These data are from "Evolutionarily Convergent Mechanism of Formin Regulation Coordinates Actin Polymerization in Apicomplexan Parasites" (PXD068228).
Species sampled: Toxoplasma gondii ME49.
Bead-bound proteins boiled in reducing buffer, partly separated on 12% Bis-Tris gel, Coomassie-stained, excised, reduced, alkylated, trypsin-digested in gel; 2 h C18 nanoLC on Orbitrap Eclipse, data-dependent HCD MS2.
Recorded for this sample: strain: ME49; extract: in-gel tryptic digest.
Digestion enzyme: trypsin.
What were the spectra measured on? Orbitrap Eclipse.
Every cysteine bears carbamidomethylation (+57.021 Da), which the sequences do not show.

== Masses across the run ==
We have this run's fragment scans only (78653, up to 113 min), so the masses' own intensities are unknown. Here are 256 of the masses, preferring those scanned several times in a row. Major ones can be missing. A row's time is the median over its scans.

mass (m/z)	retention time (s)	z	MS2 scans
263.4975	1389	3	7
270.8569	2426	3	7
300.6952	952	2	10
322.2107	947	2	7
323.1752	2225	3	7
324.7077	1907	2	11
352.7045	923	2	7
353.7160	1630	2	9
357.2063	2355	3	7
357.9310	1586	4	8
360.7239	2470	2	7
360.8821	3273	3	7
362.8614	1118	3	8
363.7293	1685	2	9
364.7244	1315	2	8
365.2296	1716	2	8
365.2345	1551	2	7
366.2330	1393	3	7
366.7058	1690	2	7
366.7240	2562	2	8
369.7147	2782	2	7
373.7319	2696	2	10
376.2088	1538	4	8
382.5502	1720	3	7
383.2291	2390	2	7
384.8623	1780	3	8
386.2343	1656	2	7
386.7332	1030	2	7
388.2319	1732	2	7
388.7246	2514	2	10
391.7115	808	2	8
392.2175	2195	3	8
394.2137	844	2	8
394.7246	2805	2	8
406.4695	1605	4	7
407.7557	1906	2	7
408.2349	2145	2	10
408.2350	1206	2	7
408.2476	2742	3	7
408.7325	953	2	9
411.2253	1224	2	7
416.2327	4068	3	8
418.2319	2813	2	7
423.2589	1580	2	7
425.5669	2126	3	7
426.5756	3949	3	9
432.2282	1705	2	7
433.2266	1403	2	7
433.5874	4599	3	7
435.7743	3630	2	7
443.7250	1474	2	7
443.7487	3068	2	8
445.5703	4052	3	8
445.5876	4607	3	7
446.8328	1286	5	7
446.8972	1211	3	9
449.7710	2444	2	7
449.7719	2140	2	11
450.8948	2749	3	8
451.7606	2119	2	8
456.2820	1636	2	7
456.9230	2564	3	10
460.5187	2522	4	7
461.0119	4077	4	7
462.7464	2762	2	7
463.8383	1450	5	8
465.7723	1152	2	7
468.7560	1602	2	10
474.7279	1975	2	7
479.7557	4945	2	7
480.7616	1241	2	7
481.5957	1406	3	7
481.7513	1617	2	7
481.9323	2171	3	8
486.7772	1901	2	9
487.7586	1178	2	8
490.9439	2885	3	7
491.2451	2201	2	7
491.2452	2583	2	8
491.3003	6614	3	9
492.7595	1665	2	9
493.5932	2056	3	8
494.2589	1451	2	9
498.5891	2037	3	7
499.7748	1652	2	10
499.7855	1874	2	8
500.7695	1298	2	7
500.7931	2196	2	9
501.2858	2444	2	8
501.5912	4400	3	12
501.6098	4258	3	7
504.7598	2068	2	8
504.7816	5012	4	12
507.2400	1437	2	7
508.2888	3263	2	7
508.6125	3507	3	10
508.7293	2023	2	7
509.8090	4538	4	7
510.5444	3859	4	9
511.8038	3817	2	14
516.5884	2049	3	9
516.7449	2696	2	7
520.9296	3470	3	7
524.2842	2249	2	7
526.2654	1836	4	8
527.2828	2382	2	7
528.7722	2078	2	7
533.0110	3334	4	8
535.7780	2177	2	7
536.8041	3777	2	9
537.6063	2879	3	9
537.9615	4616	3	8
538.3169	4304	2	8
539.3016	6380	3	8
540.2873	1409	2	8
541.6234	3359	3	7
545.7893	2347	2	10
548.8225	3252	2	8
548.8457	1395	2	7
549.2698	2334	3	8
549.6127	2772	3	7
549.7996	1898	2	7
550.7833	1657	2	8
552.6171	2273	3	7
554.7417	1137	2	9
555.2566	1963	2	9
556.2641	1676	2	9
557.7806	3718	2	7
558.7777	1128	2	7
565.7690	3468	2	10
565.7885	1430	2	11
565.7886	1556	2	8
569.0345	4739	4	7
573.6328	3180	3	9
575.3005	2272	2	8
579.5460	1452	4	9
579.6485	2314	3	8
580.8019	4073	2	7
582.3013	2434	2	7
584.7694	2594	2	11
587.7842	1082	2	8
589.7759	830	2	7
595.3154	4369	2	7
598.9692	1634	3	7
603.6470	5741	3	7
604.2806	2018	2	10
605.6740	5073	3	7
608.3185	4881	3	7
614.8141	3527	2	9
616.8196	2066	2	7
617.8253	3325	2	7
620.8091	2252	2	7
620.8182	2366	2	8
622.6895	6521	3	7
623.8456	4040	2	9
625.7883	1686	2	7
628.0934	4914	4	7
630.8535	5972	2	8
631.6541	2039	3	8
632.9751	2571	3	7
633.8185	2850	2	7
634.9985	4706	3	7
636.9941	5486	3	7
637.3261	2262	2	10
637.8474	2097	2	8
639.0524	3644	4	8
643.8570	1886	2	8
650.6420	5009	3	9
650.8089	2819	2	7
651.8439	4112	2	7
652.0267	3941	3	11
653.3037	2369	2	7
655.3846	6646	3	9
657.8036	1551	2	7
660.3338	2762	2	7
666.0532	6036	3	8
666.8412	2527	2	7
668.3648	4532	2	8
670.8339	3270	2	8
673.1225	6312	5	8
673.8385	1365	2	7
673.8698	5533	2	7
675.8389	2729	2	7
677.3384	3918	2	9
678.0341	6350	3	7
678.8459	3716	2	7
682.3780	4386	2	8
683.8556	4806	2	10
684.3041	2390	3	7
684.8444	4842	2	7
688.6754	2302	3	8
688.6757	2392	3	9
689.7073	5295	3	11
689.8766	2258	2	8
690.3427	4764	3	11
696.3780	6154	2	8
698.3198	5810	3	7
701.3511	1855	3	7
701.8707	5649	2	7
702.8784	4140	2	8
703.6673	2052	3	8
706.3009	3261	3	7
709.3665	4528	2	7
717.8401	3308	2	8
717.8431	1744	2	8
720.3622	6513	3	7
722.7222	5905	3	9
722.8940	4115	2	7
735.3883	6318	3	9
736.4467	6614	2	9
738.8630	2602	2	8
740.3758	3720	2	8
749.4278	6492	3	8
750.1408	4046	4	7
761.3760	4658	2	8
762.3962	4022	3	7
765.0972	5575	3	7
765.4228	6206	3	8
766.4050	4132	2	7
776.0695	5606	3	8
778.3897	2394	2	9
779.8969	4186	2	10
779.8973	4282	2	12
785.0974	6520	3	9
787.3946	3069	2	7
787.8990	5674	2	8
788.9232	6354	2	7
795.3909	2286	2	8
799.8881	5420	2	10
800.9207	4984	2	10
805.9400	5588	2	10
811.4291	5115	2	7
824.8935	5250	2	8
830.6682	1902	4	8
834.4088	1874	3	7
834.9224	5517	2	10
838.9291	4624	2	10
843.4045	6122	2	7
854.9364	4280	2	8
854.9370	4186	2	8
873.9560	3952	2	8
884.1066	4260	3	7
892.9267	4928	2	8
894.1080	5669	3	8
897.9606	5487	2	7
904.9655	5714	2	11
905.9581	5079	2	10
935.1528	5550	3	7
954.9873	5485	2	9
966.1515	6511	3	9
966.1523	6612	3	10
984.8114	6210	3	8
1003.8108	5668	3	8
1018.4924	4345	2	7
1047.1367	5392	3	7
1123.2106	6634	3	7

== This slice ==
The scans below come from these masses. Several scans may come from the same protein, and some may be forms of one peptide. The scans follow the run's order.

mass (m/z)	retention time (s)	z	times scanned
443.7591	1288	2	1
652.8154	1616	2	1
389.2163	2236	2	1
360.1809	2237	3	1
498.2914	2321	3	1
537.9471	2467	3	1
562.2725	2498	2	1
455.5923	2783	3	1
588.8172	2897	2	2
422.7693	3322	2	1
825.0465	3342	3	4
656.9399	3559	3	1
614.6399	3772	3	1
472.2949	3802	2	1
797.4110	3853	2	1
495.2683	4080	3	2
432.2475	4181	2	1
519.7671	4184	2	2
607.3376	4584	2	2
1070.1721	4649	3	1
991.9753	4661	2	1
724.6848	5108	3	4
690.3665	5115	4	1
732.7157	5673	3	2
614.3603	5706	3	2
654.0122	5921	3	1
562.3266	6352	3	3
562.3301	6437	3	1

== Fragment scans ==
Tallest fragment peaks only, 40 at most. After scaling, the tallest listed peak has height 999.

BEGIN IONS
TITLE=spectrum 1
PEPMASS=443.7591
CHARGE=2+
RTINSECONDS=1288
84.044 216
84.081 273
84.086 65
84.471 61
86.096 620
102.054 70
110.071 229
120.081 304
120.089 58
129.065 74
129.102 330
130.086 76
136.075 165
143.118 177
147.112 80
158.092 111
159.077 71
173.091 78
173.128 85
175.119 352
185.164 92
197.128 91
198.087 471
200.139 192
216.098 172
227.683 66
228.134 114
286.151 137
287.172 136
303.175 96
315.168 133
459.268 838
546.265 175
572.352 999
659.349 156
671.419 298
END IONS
First choice: GSAVLGVQR, probability 0.99
Source protein: Transmembrane protein (TGRH88_022500, Q1JSR8)
Identified fragments: 572.35 y5; 459.27 y4; 86.10 imm L/I; 198.09 b3-H2O; 175.12 y1; 671.42 y6; 84.04 imm Q-NH3; 200.14 internal VQ-CO; 216.10 b3; 286.15 y2-NH3; 287.17 a4; 315.17 b4; 228.13 internal VQ; 158.09 y1-NH3; 303.18 y2; 159.08 internal SA

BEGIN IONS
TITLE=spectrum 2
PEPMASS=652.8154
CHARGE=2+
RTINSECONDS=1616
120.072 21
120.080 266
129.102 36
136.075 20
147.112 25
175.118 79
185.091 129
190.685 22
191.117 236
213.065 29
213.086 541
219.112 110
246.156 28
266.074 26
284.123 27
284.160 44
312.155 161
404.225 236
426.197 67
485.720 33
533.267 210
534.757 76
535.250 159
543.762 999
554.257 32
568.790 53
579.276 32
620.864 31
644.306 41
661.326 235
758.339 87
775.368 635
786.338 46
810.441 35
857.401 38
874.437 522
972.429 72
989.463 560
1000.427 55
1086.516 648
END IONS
First choice: FAPDVNQEGTAR, probability 0.99
Source protein: Transmembrane protein (TGRH88_022500, Q1JSR8)
Identified fragments: 543.76 y10^2; 1086.52 y10; 775.37 y7; 989.46 y9; 213.09 internal PD; 874.44 y8; 120.08 imm F; 404.23 y4; 191.12 a2; 661.33 y6; 533.27 y5; 312.16 internal PDV; 535.25 y10-NH3^2; 185.09 internal PD-CO; 219.11 b2; 758.34 y7-NH3; 175.12 y1; 534.76 y10-H2O^2; 972.43 y9-NH3; 426.20 internal PDVN; 644.31 b6; 554.26 internal PDVNQ; 579.28 y11^2; 246.16 y2; 284.12 internal APD

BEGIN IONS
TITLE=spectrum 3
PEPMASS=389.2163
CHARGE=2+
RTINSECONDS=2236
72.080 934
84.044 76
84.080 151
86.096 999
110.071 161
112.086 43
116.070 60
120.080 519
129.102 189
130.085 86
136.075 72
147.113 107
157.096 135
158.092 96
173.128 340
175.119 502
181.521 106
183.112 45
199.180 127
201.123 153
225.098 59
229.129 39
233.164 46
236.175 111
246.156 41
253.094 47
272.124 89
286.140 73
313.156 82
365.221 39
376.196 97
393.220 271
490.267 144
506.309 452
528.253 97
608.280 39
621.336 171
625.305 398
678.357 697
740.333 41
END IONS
First choice: VGDIFAR, probability 0.99
Source protein: DnaJ domain-containing protein (TGME49_203380, S8GNH8)
Identified fragments: 86.10 imm L/I; 72.08 imm V; 678.36 y6; 120.08 imm F; 175.12 y1; 506.31 y4; 393.22 y3; 129.10 a2; 621.34 y5; 157.10 b2; 376.20 y3-NH3; 158.09 y1-NH3; 272.12 b3; 286.14 internal GDI; 112.09 imm R-NH3; 246.16 y2; 229.13 y2-NH3

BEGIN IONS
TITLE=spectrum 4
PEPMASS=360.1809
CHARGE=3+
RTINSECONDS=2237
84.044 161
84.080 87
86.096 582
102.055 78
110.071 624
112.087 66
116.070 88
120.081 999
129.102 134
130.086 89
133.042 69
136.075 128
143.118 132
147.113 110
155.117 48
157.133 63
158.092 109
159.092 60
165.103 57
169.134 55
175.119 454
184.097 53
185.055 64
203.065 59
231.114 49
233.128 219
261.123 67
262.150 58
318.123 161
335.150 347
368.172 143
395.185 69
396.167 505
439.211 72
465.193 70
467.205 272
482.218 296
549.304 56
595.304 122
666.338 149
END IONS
First choice: QFHALFCR, probability 0.99
Source protein: DnaJ domain-containing protein (TGME49_203380, S8GNH8)
Identified fragments: 120.08 imm F; 110.07 imm H; 86.10 imm L/I; 396.17 b3-NH3; 175.12 y1; 335.15 y2; 482.22 y3; 467.21 b4-NH3; 318.12 y2-NH3; 84.04 imm Q-NH3; 666.34 y5; 595.30 y4; 158.09 y1-NH3; 465.19 y3-NH3; 395.19 b3-H2O; 133.04 imm C(cam); 112.09 imm R-NH3

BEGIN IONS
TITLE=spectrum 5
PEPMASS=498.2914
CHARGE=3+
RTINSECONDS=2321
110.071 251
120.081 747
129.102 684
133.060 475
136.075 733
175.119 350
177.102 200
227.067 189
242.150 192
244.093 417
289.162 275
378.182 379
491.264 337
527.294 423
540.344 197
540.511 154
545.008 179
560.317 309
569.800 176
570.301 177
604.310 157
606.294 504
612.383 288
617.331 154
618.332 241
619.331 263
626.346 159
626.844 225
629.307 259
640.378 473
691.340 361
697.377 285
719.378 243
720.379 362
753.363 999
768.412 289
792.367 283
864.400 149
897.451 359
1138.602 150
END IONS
First choice: KLIGALEAHTNGLR, probability 0.99
Source protein: FACT complex subunit (FACT140, A0A125YHC4)
Identified fragments: 897.45 y8; 175.12 y1; 560.32 y5; 768.41 y7; 697.38 y6; 110.07 imm H; 626.84 y12^2+i; 570.30 y11^2+i; 569.80 y11^2; 626.35 y12^2; 617.33 y12-H2O^2; 1138.60 y11

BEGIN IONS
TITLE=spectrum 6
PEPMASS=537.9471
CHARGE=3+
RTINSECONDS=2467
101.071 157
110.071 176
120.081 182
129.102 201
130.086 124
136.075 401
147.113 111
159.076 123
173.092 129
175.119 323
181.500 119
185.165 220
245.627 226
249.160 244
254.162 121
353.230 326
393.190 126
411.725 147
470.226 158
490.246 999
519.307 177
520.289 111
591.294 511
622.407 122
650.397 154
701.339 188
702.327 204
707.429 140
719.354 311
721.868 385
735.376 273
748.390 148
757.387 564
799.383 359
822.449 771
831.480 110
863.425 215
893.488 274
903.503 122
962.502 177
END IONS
First choice: RPVPSLGDAQTPMSR, probability 0.99
Source protein: DnaJ domain-containing protein (TGME49_203380, S8GNH8)
Identified fragments: 490.25 y4; 822.45 b8; 591.29 y5; 353.23 b3; 175.12 y1; 719.35 y6; 893.49 b9; 245.63 y4^2; 702.33 y6-NH3; 701.34 y6-H2O; 519.31 b5-H2O; 470.23 internal PSLGD; 101.07 imm Q; 650.40 b6; 411.73 b8^2; 393.19 y3; 622.41 a6; 254.16 b2; 520.29 b5-NH3

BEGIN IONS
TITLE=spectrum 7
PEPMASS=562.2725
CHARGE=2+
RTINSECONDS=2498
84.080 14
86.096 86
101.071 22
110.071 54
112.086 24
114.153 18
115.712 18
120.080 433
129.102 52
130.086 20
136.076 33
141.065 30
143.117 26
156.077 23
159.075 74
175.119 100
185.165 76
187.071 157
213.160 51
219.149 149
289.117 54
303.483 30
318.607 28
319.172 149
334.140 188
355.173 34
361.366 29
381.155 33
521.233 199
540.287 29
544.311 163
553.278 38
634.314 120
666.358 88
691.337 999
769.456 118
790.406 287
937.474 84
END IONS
First choice: GEFVGLSDSGR, probability 0.99
Source protein: Transmembrane protein (TGRH88_022500, Q1JSR8)
Identified fragments: 691.34 y7; 120.08 imm F; 790.41 y8; 521.23 y5; 334.14 b3; 187.07 b2; 319.17 y3; 634.31 y6; 175.12 y1; 86.10 imm L/I; 937.47 y9; 159.08 a2; 112.09 imm R-NH3

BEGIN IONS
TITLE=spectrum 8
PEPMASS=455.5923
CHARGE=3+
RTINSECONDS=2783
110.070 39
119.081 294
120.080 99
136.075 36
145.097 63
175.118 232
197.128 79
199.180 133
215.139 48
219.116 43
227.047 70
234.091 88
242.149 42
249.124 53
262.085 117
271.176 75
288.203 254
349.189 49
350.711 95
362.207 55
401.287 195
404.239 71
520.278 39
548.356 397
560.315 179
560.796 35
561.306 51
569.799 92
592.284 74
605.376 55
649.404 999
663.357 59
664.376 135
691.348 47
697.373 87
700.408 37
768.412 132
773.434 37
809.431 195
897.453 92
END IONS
Relative to scan 5, this peptide measures about 128.10 Da lighter. The peaks in common include that scan's y1, y5, y6, y7, y8 and y11^2.
First choice: LIGALEAHTNGLR, probability 0.99
Source protein: FACT complex subunit (FACT140, A0A125YHC4)
Identified fragments: 288.20 y2; 175.12 y1; 560.32 y5; 199.18 a2; 768.41 y7; 569.80 y11^2; 897.45 y8; 697.37 y6; 271.18 y2-NH3; 349.19 y6^2; 242.15 internal IGA; 110.07 imm H; 560.80 y11-H2O^2

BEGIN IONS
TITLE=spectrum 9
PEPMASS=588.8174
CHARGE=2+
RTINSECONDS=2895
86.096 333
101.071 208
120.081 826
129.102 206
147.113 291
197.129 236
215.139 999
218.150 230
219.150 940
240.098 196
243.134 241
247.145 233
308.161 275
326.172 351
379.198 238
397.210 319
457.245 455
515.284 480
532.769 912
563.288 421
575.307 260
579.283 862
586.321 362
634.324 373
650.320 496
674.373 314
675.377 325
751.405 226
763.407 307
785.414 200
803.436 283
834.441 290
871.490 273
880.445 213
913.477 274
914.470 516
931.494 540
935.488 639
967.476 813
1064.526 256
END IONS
First choice: FVQQVEDIAK, probability 0.99
Source protein: FACT complex subunit (FACT140, A0A125YHC4)
Identified fragments: 219.15 a2; 120.08 imm F; 515.28 y9^2; 86.10 imm L/I; 674.37 y6; 147.11 y1; 575.31 y5; 247.15 b2; 218.15 y2; 101.07 imm Q; 129.10 y1-H2O
Likely co-fragmented peptide: ELTSLAPSTMK (2+), giving 243.13 b2; 563.29 y5; 634.32 y6; 834.44 y8; 935.49 y9

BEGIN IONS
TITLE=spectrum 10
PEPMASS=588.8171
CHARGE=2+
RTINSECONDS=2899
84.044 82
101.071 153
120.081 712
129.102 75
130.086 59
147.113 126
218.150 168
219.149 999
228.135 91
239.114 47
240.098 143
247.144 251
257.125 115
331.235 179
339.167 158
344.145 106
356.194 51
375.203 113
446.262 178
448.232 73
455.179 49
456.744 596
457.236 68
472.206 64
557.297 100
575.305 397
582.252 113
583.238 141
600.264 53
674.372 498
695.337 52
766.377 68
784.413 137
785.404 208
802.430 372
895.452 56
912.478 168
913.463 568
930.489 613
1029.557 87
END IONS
Same precursor as scan 9 and at about the same time. Shared peaks include scan 9's b2, y1, y2, y5 and y6.
First choice: FVQQVEDIAK, probability 0.99
Source protein: FACT complex subunit (FACT140, A0A125YHC4)
Identified fragments: 219.15 a2; 120.08 imm F; 930.49 y8; 456.74 y8-H2O^2; 913.46 y8-NH3; 674.37 y6; 575.31 y5; 802.43 y7; 247.14 b2; 785.40 y7-NH3; 331.24 y3; 446.26 y4; 912.48 y8-H2O; 218.15 y2; 101.07 imm Q; 784.41 y7-H2O; 147.11 y1; 257.13 internal QQ; 375.20 b3; 344.15 internal VED; 557.30 y5-H2O; 228.14 internal VQ; 1029.56 y9; 84.04 imm E-H2O; 129.10 y1-H2O; 457.24 y8-NH3^2; 472.21 internal QVED; 130.09 y1-NH3; 356.19 internal VQQ

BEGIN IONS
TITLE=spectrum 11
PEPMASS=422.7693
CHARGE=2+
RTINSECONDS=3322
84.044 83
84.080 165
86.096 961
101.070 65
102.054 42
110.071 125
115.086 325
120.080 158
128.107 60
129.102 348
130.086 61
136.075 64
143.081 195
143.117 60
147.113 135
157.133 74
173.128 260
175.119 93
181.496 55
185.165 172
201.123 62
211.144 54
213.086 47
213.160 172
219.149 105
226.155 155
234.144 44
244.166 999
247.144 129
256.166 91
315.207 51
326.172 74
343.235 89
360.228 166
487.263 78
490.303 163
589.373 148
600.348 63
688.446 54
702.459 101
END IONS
First choice: AALVFVPK, probability 0.99
Source protein: Transmembrane protein (TGRH88_022500, Q1JSR8)
Identified fragments: 244.17 y2; 86.10 imm L/I; 129.10 y1-H2O; 115.09 a2; 143.08 b2; 185.17 internal LV-CO; 213.16 internal LV; 360.23 internal LVF; 84.08 imm K-NH3; 490.30 y4; 120.08 imm F; 226.16 y2-H2O; 589.37 y5; 147.11 y1; 247.14 internal VF; 219.15 internal VF-CO; 702.46 y6; 256.17 b3; 343.24 y3; 130.09 y1-NH3

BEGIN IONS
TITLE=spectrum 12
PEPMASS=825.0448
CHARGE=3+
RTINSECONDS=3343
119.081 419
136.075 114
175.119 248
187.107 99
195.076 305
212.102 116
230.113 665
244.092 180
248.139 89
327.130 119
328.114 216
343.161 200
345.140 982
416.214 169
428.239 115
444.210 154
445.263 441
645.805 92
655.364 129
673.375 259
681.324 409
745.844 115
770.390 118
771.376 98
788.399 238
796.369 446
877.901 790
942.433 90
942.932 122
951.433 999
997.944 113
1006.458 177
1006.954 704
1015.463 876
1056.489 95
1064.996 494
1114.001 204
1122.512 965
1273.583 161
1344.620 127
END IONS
First choice: TQDVQFYTEAGTQTDDLDNRR, probability 0.99
Source protein: FACT complex subunit (FACT140, A0A125YHC4)
Identified fragments: 951.43 y16^2; 345.14 b3; 1122.51 y19^2; 1015.46 y17^2; 877.90 y15^2; 1006.95 y17-NH3^2; 230.11 b2; 1065.00 y18^2; 796.37 y14^2; 445.26 y3; 681.32 y12^2; 673.38 y5; 175.12 y1; 788.40 y6; 328.11 b3-NH3; 1114.00 y19-NH3^2; 343.16 internal QDV; 244.09 internal QD; 1006.46 y17-H2O^2; 416.21 a4; 1273.58 y11-NH3; 444.21 b4; 655.36 y5-H2O; 1344.62 y12-NH3; 942.93 y16-H2O^2+i; 327.13 b3-H2O; 770.39 y6-H2O; 212.10 b2-H2O; 428.24 y3-NH3; 745.84 y13^2; 136.08 imm Y; 771.38 y6-NH3; 1056.49 y18-NH3^2; 645.81 y11^2; 942.43 y16-H2O^2

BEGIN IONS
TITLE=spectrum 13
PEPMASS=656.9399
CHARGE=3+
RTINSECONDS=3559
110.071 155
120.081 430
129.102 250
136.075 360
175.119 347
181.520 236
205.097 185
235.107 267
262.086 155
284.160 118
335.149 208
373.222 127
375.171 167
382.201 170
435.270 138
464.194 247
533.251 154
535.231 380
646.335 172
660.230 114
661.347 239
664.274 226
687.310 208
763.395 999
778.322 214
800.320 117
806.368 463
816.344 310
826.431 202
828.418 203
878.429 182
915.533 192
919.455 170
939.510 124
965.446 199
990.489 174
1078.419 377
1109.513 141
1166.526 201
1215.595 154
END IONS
First choice: DFGVHDEYDLNEAECR, probability 0.99
Source protein: DnaJ domain-containing protein (TGME49_203380, S8GNH8)
Identified fragments: 120.08 imm F; 535.23 y4; 1078.42 b9; 136.08 imm Y; 175.12 y1; 816.34 y13-H2O^2; 235.11 a2; 464.19 y3; 664.27 y5; 778.32 y6; 335.15 y2; 110.07 imm H; 800.32 b7
Likely co-fragmented peptide: FGGSSDPCAFIR (2+), giving 205.10 b2; 435.27 y3; 763.40 y6; 1109.51 y10; 1166.53 y11

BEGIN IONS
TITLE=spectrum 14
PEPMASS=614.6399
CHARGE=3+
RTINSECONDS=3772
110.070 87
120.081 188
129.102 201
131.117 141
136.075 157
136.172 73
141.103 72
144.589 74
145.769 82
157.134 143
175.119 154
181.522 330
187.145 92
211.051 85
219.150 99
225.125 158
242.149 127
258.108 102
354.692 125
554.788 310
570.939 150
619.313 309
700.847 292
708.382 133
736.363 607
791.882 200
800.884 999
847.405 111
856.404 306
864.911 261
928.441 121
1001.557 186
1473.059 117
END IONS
First choice: IQEAYEALTDTEFRR, probability 0.99
Source protein: DnaJ domain-containing protein (TGME49_203380, S8GNH8)
Identified fragments: 800.88 y13^2; 736.36 y12^2; 554.79 y9^2; 619.31 y10^2; 856.40 y14-NH3^2; 700.85 y11^2; 864.91 y14^2; 791.88 y13-H2O^2; 120.08 imm F; 225.13 b2-NH3; 136.08 imm Y; 175.12 y1; 708.38 y5; 242.15 b2; 354.69 y5^2; 258.11 internal QE

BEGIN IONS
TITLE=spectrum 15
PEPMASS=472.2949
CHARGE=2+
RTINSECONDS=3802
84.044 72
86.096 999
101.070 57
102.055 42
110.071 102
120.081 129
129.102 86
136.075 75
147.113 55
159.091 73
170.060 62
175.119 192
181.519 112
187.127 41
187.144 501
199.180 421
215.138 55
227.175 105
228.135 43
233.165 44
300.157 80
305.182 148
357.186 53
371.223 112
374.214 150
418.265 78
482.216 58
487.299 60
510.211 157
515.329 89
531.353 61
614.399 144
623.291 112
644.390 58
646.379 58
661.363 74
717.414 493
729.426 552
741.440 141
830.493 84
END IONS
First choice: LIADLIGTK, probability 0.99
Source protein: DnaJ domain-containing protein (TGME49_203380, S8GNH8)
Identified fragments: 86.10 imm L/I; 717.41 y7; 199.18 a2; 305.18 y3; 227.18 b2; 129.10 y1-H2O; 830.49 y8; 300.16 internal IAD; 418.27 y4; 531.35 y5; 646.38 y6; 147.11 y1

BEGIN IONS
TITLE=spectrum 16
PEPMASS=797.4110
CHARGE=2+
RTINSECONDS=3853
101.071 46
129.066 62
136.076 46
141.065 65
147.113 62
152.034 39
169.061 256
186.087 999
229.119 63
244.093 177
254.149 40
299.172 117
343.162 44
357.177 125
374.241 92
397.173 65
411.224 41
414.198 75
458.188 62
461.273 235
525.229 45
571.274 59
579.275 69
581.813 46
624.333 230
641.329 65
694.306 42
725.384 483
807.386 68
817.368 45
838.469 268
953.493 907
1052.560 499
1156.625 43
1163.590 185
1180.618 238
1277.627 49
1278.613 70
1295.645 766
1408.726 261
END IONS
First choice: GQIDQVDITYSNIK, probability 0.99
Source protein: FACT complex subunit (FACT140, A0A125YHC4)
Identified fragments: 186.09 b2; 953.49 y8; 1295.65 y11; 1052.56 y9; 725.38 y6; 838.47 y7; 1408.73 y12; 169.06 b2-NH3; 1180.62 y10; 461.27 y4; 624.33 y5; 1163.59 y10-NH3; 244.09 internal DQ; 357.18 internal QID; 299.17 b3; 374.24 y3; 414.20 b4; 1278.61 y11-NH3; 641.33 b6; 397.17 b4-NH3; 229.12 internal ID; 458.19 internal DQVD; 147.11 y1; 1277.63 y11-H2O; 101.07 imm Q; 581.81 y10-H2O^2; 136.08 imm Y; 525.23 b5-NH3; 343.16 internal DQV; 411.22 y7-NH3^2

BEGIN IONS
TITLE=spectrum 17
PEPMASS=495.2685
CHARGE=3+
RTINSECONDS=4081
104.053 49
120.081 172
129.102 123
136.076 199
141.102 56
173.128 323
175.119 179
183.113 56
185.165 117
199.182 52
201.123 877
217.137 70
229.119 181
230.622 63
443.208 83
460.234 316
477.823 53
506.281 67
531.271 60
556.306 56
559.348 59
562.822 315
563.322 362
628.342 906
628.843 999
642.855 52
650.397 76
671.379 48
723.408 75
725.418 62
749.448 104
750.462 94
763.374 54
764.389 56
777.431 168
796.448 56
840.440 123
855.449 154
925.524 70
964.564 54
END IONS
First choice: DLMIRPNIAPGMR, probability 0.99
Source protein: FACT complex subunit (FACT140, A0A125YHC4)
Identified fragments: 628.84 y11^2+i; 628.34 y11^2; 201.12 a2; 563.32 y10^2+i; 460.23 y4; 562.82 y10^2; 229.12 b2; 175.12 y1; 855.45 y8; 840.44 b7; 443.21 y4-NH3; 506.28 y9^2; 230.62 y4^2; 531.27 y5; 104.05 imm M

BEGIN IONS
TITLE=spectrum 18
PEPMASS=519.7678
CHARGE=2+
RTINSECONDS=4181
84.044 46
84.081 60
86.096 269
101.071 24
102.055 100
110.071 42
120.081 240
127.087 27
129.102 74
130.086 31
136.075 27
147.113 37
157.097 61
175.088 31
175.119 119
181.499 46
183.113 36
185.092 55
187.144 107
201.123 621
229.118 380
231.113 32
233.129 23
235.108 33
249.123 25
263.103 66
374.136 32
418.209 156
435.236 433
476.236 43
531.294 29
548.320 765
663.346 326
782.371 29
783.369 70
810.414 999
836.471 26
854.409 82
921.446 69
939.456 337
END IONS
First choice: VEFDLPYR, probability 0.99
Source protein: FACT complex subunit (FACT140, A0A125YHC4)
Identified fragments: 810.41 y6; 548.32 y4; 201.12 a2; 435.24 y3; 229.12 b2; 939.46 y7; 663.35 y5; 86.10 imm L/I; 120.08 imm F; 418.21 y3-NH3; 175.12 y1; 102.06 imm E; 921.45 y7-H2O; 263.10 internal FD; 84.04 imm E-H2O; 235.11 internal FD-CO; 531.29 y4-NH3; 136.08 imm Y

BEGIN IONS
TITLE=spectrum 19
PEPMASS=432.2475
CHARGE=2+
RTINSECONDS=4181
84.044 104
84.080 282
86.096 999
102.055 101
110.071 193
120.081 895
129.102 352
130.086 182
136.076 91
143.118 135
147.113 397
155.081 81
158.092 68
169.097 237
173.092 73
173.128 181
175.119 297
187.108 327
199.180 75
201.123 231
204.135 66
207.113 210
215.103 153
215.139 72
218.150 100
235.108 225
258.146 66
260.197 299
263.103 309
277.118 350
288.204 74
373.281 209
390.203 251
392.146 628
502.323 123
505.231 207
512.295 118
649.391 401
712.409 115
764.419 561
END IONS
First choice: VDFELLK, probability 0.99
Source protein: Transmembrane protein (TGRH88_022500, Q1JSR8)
Identified fragments: 86.10 imm L/I; 120.08 imm F; 392.15 internal DFE; 764.42 y6; 649.39 y5; 147.11 y1; 129.10 y1-H2O; 277.12 internal FE; 187.11 a2; 263.10 internal DF; 260.20 y2; 84.08 imm K-NH3; 390.20 internal FEL; 235.11 internal DF-CO; 373.28 y3; 505.23 internal DFEL; 130.09 y1-NH3; 215.10 b2; 502.32 y4; 84.04 imm E-H2O; 102.06 imm E

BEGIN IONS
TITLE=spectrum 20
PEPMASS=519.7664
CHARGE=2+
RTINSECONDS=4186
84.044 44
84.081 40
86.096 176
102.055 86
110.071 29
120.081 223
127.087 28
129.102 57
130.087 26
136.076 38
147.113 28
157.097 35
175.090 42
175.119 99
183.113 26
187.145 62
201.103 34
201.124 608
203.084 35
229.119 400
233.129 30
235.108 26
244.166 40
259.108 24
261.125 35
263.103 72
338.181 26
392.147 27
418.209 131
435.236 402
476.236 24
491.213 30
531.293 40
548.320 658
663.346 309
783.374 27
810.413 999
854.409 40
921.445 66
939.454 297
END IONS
Same precursor as scan 18 and at about the same time. The peaks in common include that scan's b2, y1, y3, y4, y5, y6 and y7.
First choice: VEFDLPYR, probability 0.99
Source protein: FACT complex subunit (FACT140, A0A125YHC4)
Identified fragments: 810.41 y6; 548.32 y4; 201.12 a2; 435.24 y3; 229.12 b2; 663.35 y5; 939.45 y7; 120.08 imm F; 86.10 imm L/I; 418.21 y3-NH3; 175.12 y1; 102.06 imm E; 263.10 internal FD; 921.45 y7-H2O; 84.04 imm E-H2O; 531.29 y4-NH3; 136.08 imm Y; 261.13 internal PY; 233.13 internal PY-CO; 491.21 b4; 392.15 internal EFD; 235.11 internal FD-CO; 338.18 y2

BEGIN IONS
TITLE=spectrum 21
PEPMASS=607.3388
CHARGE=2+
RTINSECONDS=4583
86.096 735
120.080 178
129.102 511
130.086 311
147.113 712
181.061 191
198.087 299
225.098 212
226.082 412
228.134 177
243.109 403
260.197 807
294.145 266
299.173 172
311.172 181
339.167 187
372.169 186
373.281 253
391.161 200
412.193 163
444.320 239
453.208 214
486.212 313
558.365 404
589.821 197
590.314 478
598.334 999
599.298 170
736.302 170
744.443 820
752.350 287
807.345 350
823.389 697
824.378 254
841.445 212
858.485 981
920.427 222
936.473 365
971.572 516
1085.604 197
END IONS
First choice: QNLNWNAILK, probability 0.99
Source protein: FACT complex subunit (FACT140, A0A125YHC4)
Identified fragments: 598.33 precursor-H2O^2; 858.49 y7; 744.44 y6; 260.20 y2; 86.10 imm L/I; 147.11 y1; 823.39 b7-H2O; 971.57 y8; 129.10 y1-H2O; 226.08 b2-NH3; 558.37 y5; 243.11 b2; 936.47 b8-H2O; 486.21 internal NWNA; 130.09 y1-NH3; 752.35 b6-H2O; 824.38 b7-NH3; 373.28 y3; 444.32 y4; 453.21 b4-NH3; 225.10 b2-H2O; 1085.60 y9; 339.17 b3-NH3; 372.17 internal WNA; 228.13 internal NL; 299.17 internal NAI

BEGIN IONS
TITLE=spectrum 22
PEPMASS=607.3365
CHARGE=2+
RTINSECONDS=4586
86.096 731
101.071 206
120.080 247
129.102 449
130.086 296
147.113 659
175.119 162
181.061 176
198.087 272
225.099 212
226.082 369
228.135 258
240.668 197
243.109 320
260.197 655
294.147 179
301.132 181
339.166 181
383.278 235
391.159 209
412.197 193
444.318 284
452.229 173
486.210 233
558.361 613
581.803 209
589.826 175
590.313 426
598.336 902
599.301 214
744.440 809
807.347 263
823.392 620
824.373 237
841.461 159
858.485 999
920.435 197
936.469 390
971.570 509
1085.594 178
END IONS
The same precursor as scan 21 and at about the same time. The peaks in common include that scan's b2, y1, y2, y4, y5, y6, y7 and y8.
First choice: QNLNWNAILK, probability 0.99
Source protein: FACT complex subunit (FACT140, A0A125YHC4)
Identified fragments: 858.49 y7; 598.34 precursor-H2O^2; 744.44 y6; 86.10 imm L/I; 147.11 y1; 260.20 y2; 823.39 b7-H2O; 558.36 y5; 971.57 y8; 129.10 y1-H2O; 936.47 b8-H2O; 226.08 b2-NH3; 243.11 b2; 130.09 y1-NH3; 444.32 y4; 228.14 internal NL; 824.37 b7-NH3; 486.21 internal NWNA; 225.10 b2-H2O; 101.07 a1; 301.13 internal NW; 339.17 b3-NH3; 452.23 b4-H2O; 841.46 y7-NH3

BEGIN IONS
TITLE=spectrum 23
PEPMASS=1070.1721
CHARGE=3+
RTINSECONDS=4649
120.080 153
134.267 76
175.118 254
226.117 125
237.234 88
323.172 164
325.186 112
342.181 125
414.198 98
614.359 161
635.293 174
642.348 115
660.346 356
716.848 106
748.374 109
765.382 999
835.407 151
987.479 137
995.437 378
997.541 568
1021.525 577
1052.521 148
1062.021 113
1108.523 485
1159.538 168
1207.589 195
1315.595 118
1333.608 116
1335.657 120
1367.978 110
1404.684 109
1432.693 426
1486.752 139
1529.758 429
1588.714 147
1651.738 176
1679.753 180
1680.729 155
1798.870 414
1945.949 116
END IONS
First choice: LRDFQPTEGDSSVSCPPQVLCSLCTAQR, probability 0.90
Source protein: DnaJ domain-containing protein (TGME49_203380, S8GNH8)
Identified fragments: 765.38 y13^2; 1108.52 y9; 1529.76 y13; 1432.69 b13; 995.44 y8; 660.35 b5; 175.12 y1; 1207.59 y10; 1679.75 b15; 1651.74 a15; 635.29 y5; 1159.54 b10; 323.17 internal PPQ; 120.08 imm F; 835.41 y7; 987.48 b8; 226.12 internal QP; 1335.66 y11; 1315.60 b12-H2O; 1333.61 b12; 325.19 internal PQV; 1404.68 a13; 748.37 y6; 716.85 b13^2

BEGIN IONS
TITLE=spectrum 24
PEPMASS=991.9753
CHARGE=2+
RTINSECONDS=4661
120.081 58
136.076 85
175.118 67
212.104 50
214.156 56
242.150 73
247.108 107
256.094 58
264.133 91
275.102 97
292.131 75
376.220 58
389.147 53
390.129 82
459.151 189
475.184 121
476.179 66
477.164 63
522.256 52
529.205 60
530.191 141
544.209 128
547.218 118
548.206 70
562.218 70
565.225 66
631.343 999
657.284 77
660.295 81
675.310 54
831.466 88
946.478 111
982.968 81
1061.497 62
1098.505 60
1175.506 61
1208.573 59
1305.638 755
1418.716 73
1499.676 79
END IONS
First choice: QYDSALPFDDSIPSASAAK, probability 0.99
Source protein: DnaJ domain-containing protein (TGME49_203380, S8GNH8)
Identified fragments: 631.34 y7; 1305.64 y13; 475.18 internal PFDD; 547.22 b5-H2O; 946.48 y10; 275.10 b2-NH3; 264.13 a2; 831.47 y9; 136.08 imm Y; 390.13 b3-NH3; 660.30 b6-H2O; 982.97 precursor-H2O^2; 292.13 b2; 1418.72 y14; 548.21 b5-NH3; 562.22 internal PFDDS; 565.23 b5; 476.18 b4-H2O; 477.16 b4-NH3; 1061.50 y11; 1208.57 y12; 376.22 y4; 120.08 imm F; 389.15 b3-H2O; 522.26 y11-H2O^2

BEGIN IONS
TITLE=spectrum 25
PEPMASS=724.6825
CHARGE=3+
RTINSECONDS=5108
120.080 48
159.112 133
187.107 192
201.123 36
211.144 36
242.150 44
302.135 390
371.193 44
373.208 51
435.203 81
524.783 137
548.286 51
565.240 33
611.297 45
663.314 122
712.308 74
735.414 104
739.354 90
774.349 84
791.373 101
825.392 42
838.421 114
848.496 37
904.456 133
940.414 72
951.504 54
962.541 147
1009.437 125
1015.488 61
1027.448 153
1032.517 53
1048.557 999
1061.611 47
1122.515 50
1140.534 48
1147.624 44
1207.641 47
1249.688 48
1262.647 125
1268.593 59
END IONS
First choice: DSHPQFLDSLQLQDLCQK, probability 0.99
Source protein: DnaJ domain-containing protein (TGME49_203380, S8GNH8)
Identified fragments: 1027.45 b9; 904.46 y7; 1009.44 b9-H2O; 663.31 y5; 791.37 y6; 774.35 y6-NH3; 435.20 y3; 712.31 b6; 940.41 b8; 1015.49 y8-NH3; 1268.59 b11; 1032.52 y8; 548.29 y4; 1122.52 b10-H2O; 1140.53 b10; 120.08 imm F; 825.39 b7; 565.24 b5
Likely co-fragmented peptide: SVDVPLVQSWYR (2+), giving 187.11 b2; 302.14 b3; 611.30 y4; 739.35 y5; 838.42 y6; 951.50 y7; 1048.56 y8; 1147.62 y9; 1262.65 y10

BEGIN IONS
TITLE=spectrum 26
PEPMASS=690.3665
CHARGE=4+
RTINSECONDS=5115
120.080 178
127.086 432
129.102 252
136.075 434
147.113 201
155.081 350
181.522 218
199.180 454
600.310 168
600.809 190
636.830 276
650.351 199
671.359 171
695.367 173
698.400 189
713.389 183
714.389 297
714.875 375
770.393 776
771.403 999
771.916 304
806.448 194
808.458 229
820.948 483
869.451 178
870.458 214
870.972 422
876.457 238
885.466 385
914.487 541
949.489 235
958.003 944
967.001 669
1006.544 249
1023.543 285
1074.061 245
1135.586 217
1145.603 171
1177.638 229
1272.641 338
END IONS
First choice: LLGEAQTLYEVLGVHEGTTTEEIKK, probability 0.90
Source protein: DnaJ domain-containing protein (TGME49_203380, S8GNH8)
Identified fragments: 771.40 y14^2; 958.00 y17-H2O^2; 967.00 y17^2; 820.95 y15^2; 199.18 a2; 136.08 imm Y; 885.47 y16^2; 714.88 y13^2; 1272.64 y11; 1023.54 y18^2; 636.83 y11^2; 129.10 y1-H2O; 1006.54 y9; 1074.06 y19^2; 876.46 y16-H2O^2; 808.46 b8-H2O; 1135.59 y10; 147.11 y1; 713.39 b7; 695.37 b7-H2O

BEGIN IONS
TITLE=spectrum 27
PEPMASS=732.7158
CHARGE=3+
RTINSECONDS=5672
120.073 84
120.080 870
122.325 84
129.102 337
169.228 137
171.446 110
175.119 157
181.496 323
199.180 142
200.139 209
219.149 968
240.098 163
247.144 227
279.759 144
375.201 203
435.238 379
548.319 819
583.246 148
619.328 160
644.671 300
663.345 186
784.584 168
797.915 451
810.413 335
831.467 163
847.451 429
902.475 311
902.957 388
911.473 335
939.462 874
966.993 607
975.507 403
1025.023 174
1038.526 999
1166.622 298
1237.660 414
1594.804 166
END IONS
Relative to scan 9, the neutral mass is about 1019.51 Da heavier. Recurring here: that scan's b2. Moved by the same mass, divided by the ion's charge: scan 9's y1 to 1166.62 (y9 here), y2 to 1237.66 (y10 here), y5 to 1594.80 (y13 here), y9^2 to 1025.02 (y17^2 here).
First choice: FVQQVEDIAKVEFDLPYR, probability 0.99
Source protein: FACT complex subunit (FACT140, A0A125YHC4)
Identified fragments: 1038.53 y8; 219.15 a2; 939.46 y7; 120.08 imm F; 548.32 y4; 966.99 y16-NH3^2; 797.92 y13^2; 847.45 y14^2; 1237.66 y10; 975.51 y16^2; 902.96 y15-NH3^2; 435.24 y3; 810.41 y6; 911.47 y15^2; 902.48 y15-H2O^2; 1166.62 y9; 247.14 b2; 200.14 internal AK; 375.20 b3; 663.35 y5; 1025.02 y17^2; 1594.80 y13; 619.33 y10^2; 175.12 y1

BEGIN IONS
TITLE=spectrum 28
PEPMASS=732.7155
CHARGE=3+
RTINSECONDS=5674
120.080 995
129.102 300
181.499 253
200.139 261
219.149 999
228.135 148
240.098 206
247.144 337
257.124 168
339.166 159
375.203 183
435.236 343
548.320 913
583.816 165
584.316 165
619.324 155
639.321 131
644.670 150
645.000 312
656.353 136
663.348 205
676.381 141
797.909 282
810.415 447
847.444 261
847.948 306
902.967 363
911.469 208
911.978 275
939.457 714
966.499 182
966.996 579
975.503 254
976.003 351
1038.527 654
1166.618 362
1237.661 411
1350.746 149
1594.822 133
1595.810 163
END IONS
Same precursor as scan 27 and at about the same time. Shared peaks include scan 27's y8, y9, y10, y13, y13^2, y14^2, y15^2 and y16^2.
First choice: FVQQVEDIAKVEFDLPYR, probability 0.99
Source protein: FACT complex subunit (FACT140, A0A125YHC4)
Identified fragments: 219.15 a2; 120.08 imm F; 548.32 y4; 939.46 y7; 1038.53 y8; 967.00 y16-NH3^2; 810.42 y6; 1237.66 y10; 902.97 y15-NH3^2; 1166.62 y9; 976.00 y16^2+i; 435.24 y3; 247.14 b2; 847.95 y14^2+i; 797.91 y13^2; 911.98 y15^2+i; 200.14 internal AK; 847.44 y14^2; 975.50 y16^2; 911.47 y15^2; 663.35 y5; 375.20 b3; 966.50 y16-H2O^2; 257.12 internal QQ; 584.32 b5-H2O; 583.82 y9^2; 1350.75 y11; 228.14 internal VQ; 1594.82 y13

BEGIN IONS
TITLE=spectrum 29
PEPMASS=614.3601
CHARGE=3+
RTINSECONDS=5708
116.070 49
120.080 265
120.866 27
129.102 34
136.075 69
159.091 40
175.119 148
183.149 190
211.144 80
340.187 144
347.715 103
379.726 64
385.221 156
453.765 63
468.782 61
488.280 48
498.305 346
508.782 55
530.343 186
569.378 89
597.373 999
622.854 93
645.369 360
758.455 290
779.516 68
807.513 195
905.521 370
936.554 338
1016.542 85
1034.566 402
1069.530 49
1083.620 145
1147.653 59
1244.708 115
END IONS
First choice: RIDLVPIEFLDNLKR, probability 0.99
Source protein: FACT complex subunit (FACT140, A0A125YHC4)
Identified fragments: 597.37 b5; 1034.57 y8; 905.52 y7; 645.37 y5; 498.31 b4; 936.55 b8; 758.46 y6; 120.08 imm F; 807.51 b7; 183.15 internal PI-CO; 530.34 y4; 385.22 b3; 175.12 y1; 1083.62 b9; 340.19 internal PIE; 1244.71 y10; 347.72 b6^2; 622.85 y10^2; 569.38 a5; 1016.54 y8-H2O; 211.14 internal PI; 779.52 a7; 379.73 y6^2; 468.78 b8^2; 1147.65 y9; 508.78 y8-H2O^2

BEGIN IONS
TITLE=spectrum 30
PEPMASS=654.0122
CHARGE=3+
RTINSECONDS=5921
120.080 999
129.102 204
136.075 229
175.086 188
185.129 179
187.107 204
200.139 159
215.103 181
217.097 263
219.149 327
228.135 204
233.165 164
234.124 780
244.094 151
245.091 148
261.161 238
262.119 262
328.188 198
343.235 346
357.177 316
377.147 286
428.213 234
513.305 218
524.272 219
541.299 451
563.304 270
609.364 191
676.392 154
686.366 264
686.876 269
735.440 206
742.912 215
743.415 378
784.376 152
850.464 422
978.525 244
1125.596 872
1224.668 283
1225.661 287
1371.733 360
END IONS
First choice: NFDVIFVFQDYTKPVK, probability 0.99
Source protein: FACT complex subunit (FACT140, A0A125YHC4)
Identified fragments: 120.08 imm F; 1125.60 y9; 234.12 a2; 850.46 y7; 743.42 y12^2+i; 1371.73 y11; 343.24 y3; 1225.66 y10+i; 377.15 b3; 1224.67 y10; 563.30 y9^2; 686.37 y11^2; 262.12 b2; 978.53 y8; 261.16 internal IF; 136.08 imm Y; 742.91 y12^2; 735.44 y6; 129.10 y1-H2O; 187.11 internal DV-CO; 328.19 internal DVI; 215.10 internal DV; 233.17 internal IF-CO; 244.09 internal QD; 245.09 b2-NH3

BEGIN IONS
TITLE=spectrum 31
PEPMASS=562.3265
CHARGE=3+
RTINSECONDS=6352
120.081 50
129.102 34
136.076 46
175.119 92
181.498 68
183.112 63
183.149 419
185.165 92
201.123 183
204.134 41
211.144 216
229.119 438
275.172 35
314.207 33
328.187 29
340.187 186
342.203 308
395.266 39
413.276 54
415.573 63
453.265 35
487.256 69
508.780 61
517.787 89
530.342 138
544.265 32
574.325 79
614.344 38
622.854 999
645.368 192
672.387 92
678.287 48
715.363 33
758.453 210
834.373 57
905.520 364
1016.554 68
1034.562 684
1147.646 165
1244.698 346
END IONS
Relative to scan 29, the neutral mass is about 156.10 Da lighter. Shared peaks include scan 29's y4, y5, y6, y7, y8, y9, y10 and y10^2. Shifted by that mass: that scan's b3 to 229.12 (b2 here), b4 to 342.20 (b3 here).
First choice: IDLVPIEFLDNLKR, probability 0.99
Source protein: FACT complex subunit (FACT140, A0A125YHC4)
Identified fragments: 622.85 y10^2; 1034.56 y8; 229.12 b2; 183.15 internal PI-CO; 905.52 y7; 1244.70 y10; 342.20 b3; 211.14 internal PI; 758.45 y6; 645.37 y5; 340.19 internal PIE; 201.12 a2; 1147.65 y9; 530.34 y4; 672.39 y11^2; 175.12 y1; 517.79 y8^2; 574.33 y9^2; 487.26 internal PIEF; 1016.55 y8-H2O; 508.78 y8-H2O^2; 120.08 imm F; 614.34 y10-NH3^2; 453.27 y7^2; 314.21 a3; 715.36 internal PIEFLD; 328.19 internal DLV

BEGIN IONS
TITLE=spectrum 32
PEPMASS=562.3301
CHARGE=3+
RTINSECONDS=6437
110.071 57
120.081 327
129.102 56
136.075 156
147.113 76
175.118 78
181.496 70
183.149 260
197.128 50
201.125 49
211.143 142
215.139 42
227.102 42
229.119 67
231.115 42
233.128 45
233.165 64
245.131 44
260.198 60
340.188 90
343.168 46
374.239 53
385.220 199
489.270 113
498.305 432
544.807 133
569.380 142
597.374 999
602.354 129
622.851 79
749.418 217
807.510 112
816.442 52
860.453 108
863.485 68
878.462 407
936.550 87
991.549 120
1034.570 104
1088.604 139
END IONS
Relative to scan 29, this peptide measures about 156.09 Da lighter. The peaks in common include scan 29's b3, b4, b5, b7 and b8. Shifted by that mass: scan 29's y5 to 489.27 (y4 here), y6 to 602.35 (y5 here), y7 to 749.42 (y6 here), y8 to 878.46 (y7 here), y9 to 991.55 (y8 here).
First choice: RIDLVPIEFLDNLK, probability 0.90
Source protein: FACT complex subunit (FACT140, A0A125YHC4)
Identified fragments: 597.37 b5; 498.31 b4; 878.46 y7; 120.08 imm F; 183.15 internal PI-CO; 749.42 y6; 385.22 b3; 569.38 a5; 211.14 internal PI; 1088.60 y9; 544.81 y9^2; 602.35 y5; 991.55 y8; 489.27 y4; 807.51 b7; 860.45 y7-H2O; 340.19 internal PIE; 936.55 b8; 147.11 y1; 229.12 internal ID; 260.20 y2; 129.10 y1-H2O; 374.24 y3; 197.13 internal VP; 201.13 internal ID-CO

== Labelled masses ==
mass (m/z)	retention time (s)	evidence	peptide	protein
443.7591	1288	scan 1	GSAVLGVQR	Transmembrane protein (Q1JSR8)
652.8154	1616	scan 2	FAPDVNQEGTAR	Transmembrane protein (Q1JSR8)
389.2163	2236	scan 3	VGDIFAR	DnaJ domain-containing protein (S8GNH8)
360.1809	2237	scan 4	QFHALFCR	DnaJ domain-containing protein (S8GNH8)
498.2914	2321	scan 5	KLIGALEAHTNGLR	FACT140
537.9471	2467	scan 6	RPVPSLGDAQTPMSR	DnaJ domain-containing protein (S8GNH8)
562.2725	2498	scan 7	GEFVGLSDSGR	Transmembrane protein (Q1JSR8)
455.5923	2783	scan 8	LIGALEAHTNGLR	FACT140
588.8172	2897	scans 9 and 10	FVQQVEDIAK	FACT140
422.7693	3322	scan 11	AALVFVPK	Transmembrane protein (Q1JSR8)
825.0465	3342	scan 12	TQDVQFYTEAGTQTDDLDNRR	FACT140
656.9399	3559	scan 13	DFGVHDEYDLNEAECR	DnaJ domain-containing protein (S8GNH8)
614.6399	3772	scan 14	IQEAYEALTDTEFRR	DnaJ domain-containing protein (S8GNH8)
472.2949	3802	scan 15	LIADLIGTK	DnaJ domain-containing protein (S8GNH8)
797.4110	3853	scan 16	GQIDQVDITYSNIK	FACT140
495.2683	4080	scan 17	DLMIRPNIAPGMR	FACT140
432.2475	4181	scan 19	VDFELLK	Transmembrane protein (Q1JSR8)
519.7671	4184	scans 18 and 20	VEFDLPYR	FACT140
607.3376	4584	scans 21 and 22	QNLNWNAILK	FACT140
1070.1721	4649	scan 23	LRDFQPTEGDSSVSCPPQVLCSLCTAQR	DnaJ domain-containing protein (S8GNH8)
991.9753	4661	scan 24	QYDSALPFDDSIPSASAAK	DnaJ domain-containing protein (S8GNH8)
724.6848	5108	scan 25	DSHPQFLDSLQLQDLCQK	DnaJ domain-containing protein (S8GNH8)
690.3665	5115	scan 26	LLGEAQTLYEVLGVHEGTTTEEIKK	DnaJ domain-containing protein (S8GNH8)
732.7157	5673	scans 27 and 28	FVQQVEDIAKVEFDLPYR	FACT140
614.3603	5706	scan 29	RIDLVPIEFLDNLKR	FACT140
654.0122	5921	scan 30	NFDVIFVFQDYTKPVK	FACT140
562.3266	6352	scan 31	IDLVPIEFLDNLKR	FACT140
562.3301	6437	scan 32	RIDLVPIEFLDNLK	FACT140

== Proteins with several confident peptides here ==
- Scans 1, 2, 7, 11 and 19: 5 peptides of Transmembrane protein (TGRH88_022500, Q1JSR8). These scans cover residues 264-272, 490-500, 748-755, 915-926 and 930-936 of its 985 residues.
- Scans 3, 4, 6, 13, 14, 15, 23, 24, 25 and 26: 10 peptides of DnaJ domain-containing protein (TGME49_203380, S8GNH8). These scans cover residues 17-44, 123-147, 211-244, 267-281, 297-312, 425-450, 499-505 and 572-580 of its 714 residues.
- Scans 5, 8, 9, 10, 12, 16, 17, 18, 20, 21, 22, 27, 28, 29, 30, 31 and 32: 13 peptides of FACT complex subunit (FACT140, A0A125YHC4). These scans cover residues 818-844, 851-864, 894-914, 944-961, 1013-1043 and 1057-1066 of its 1198 residues.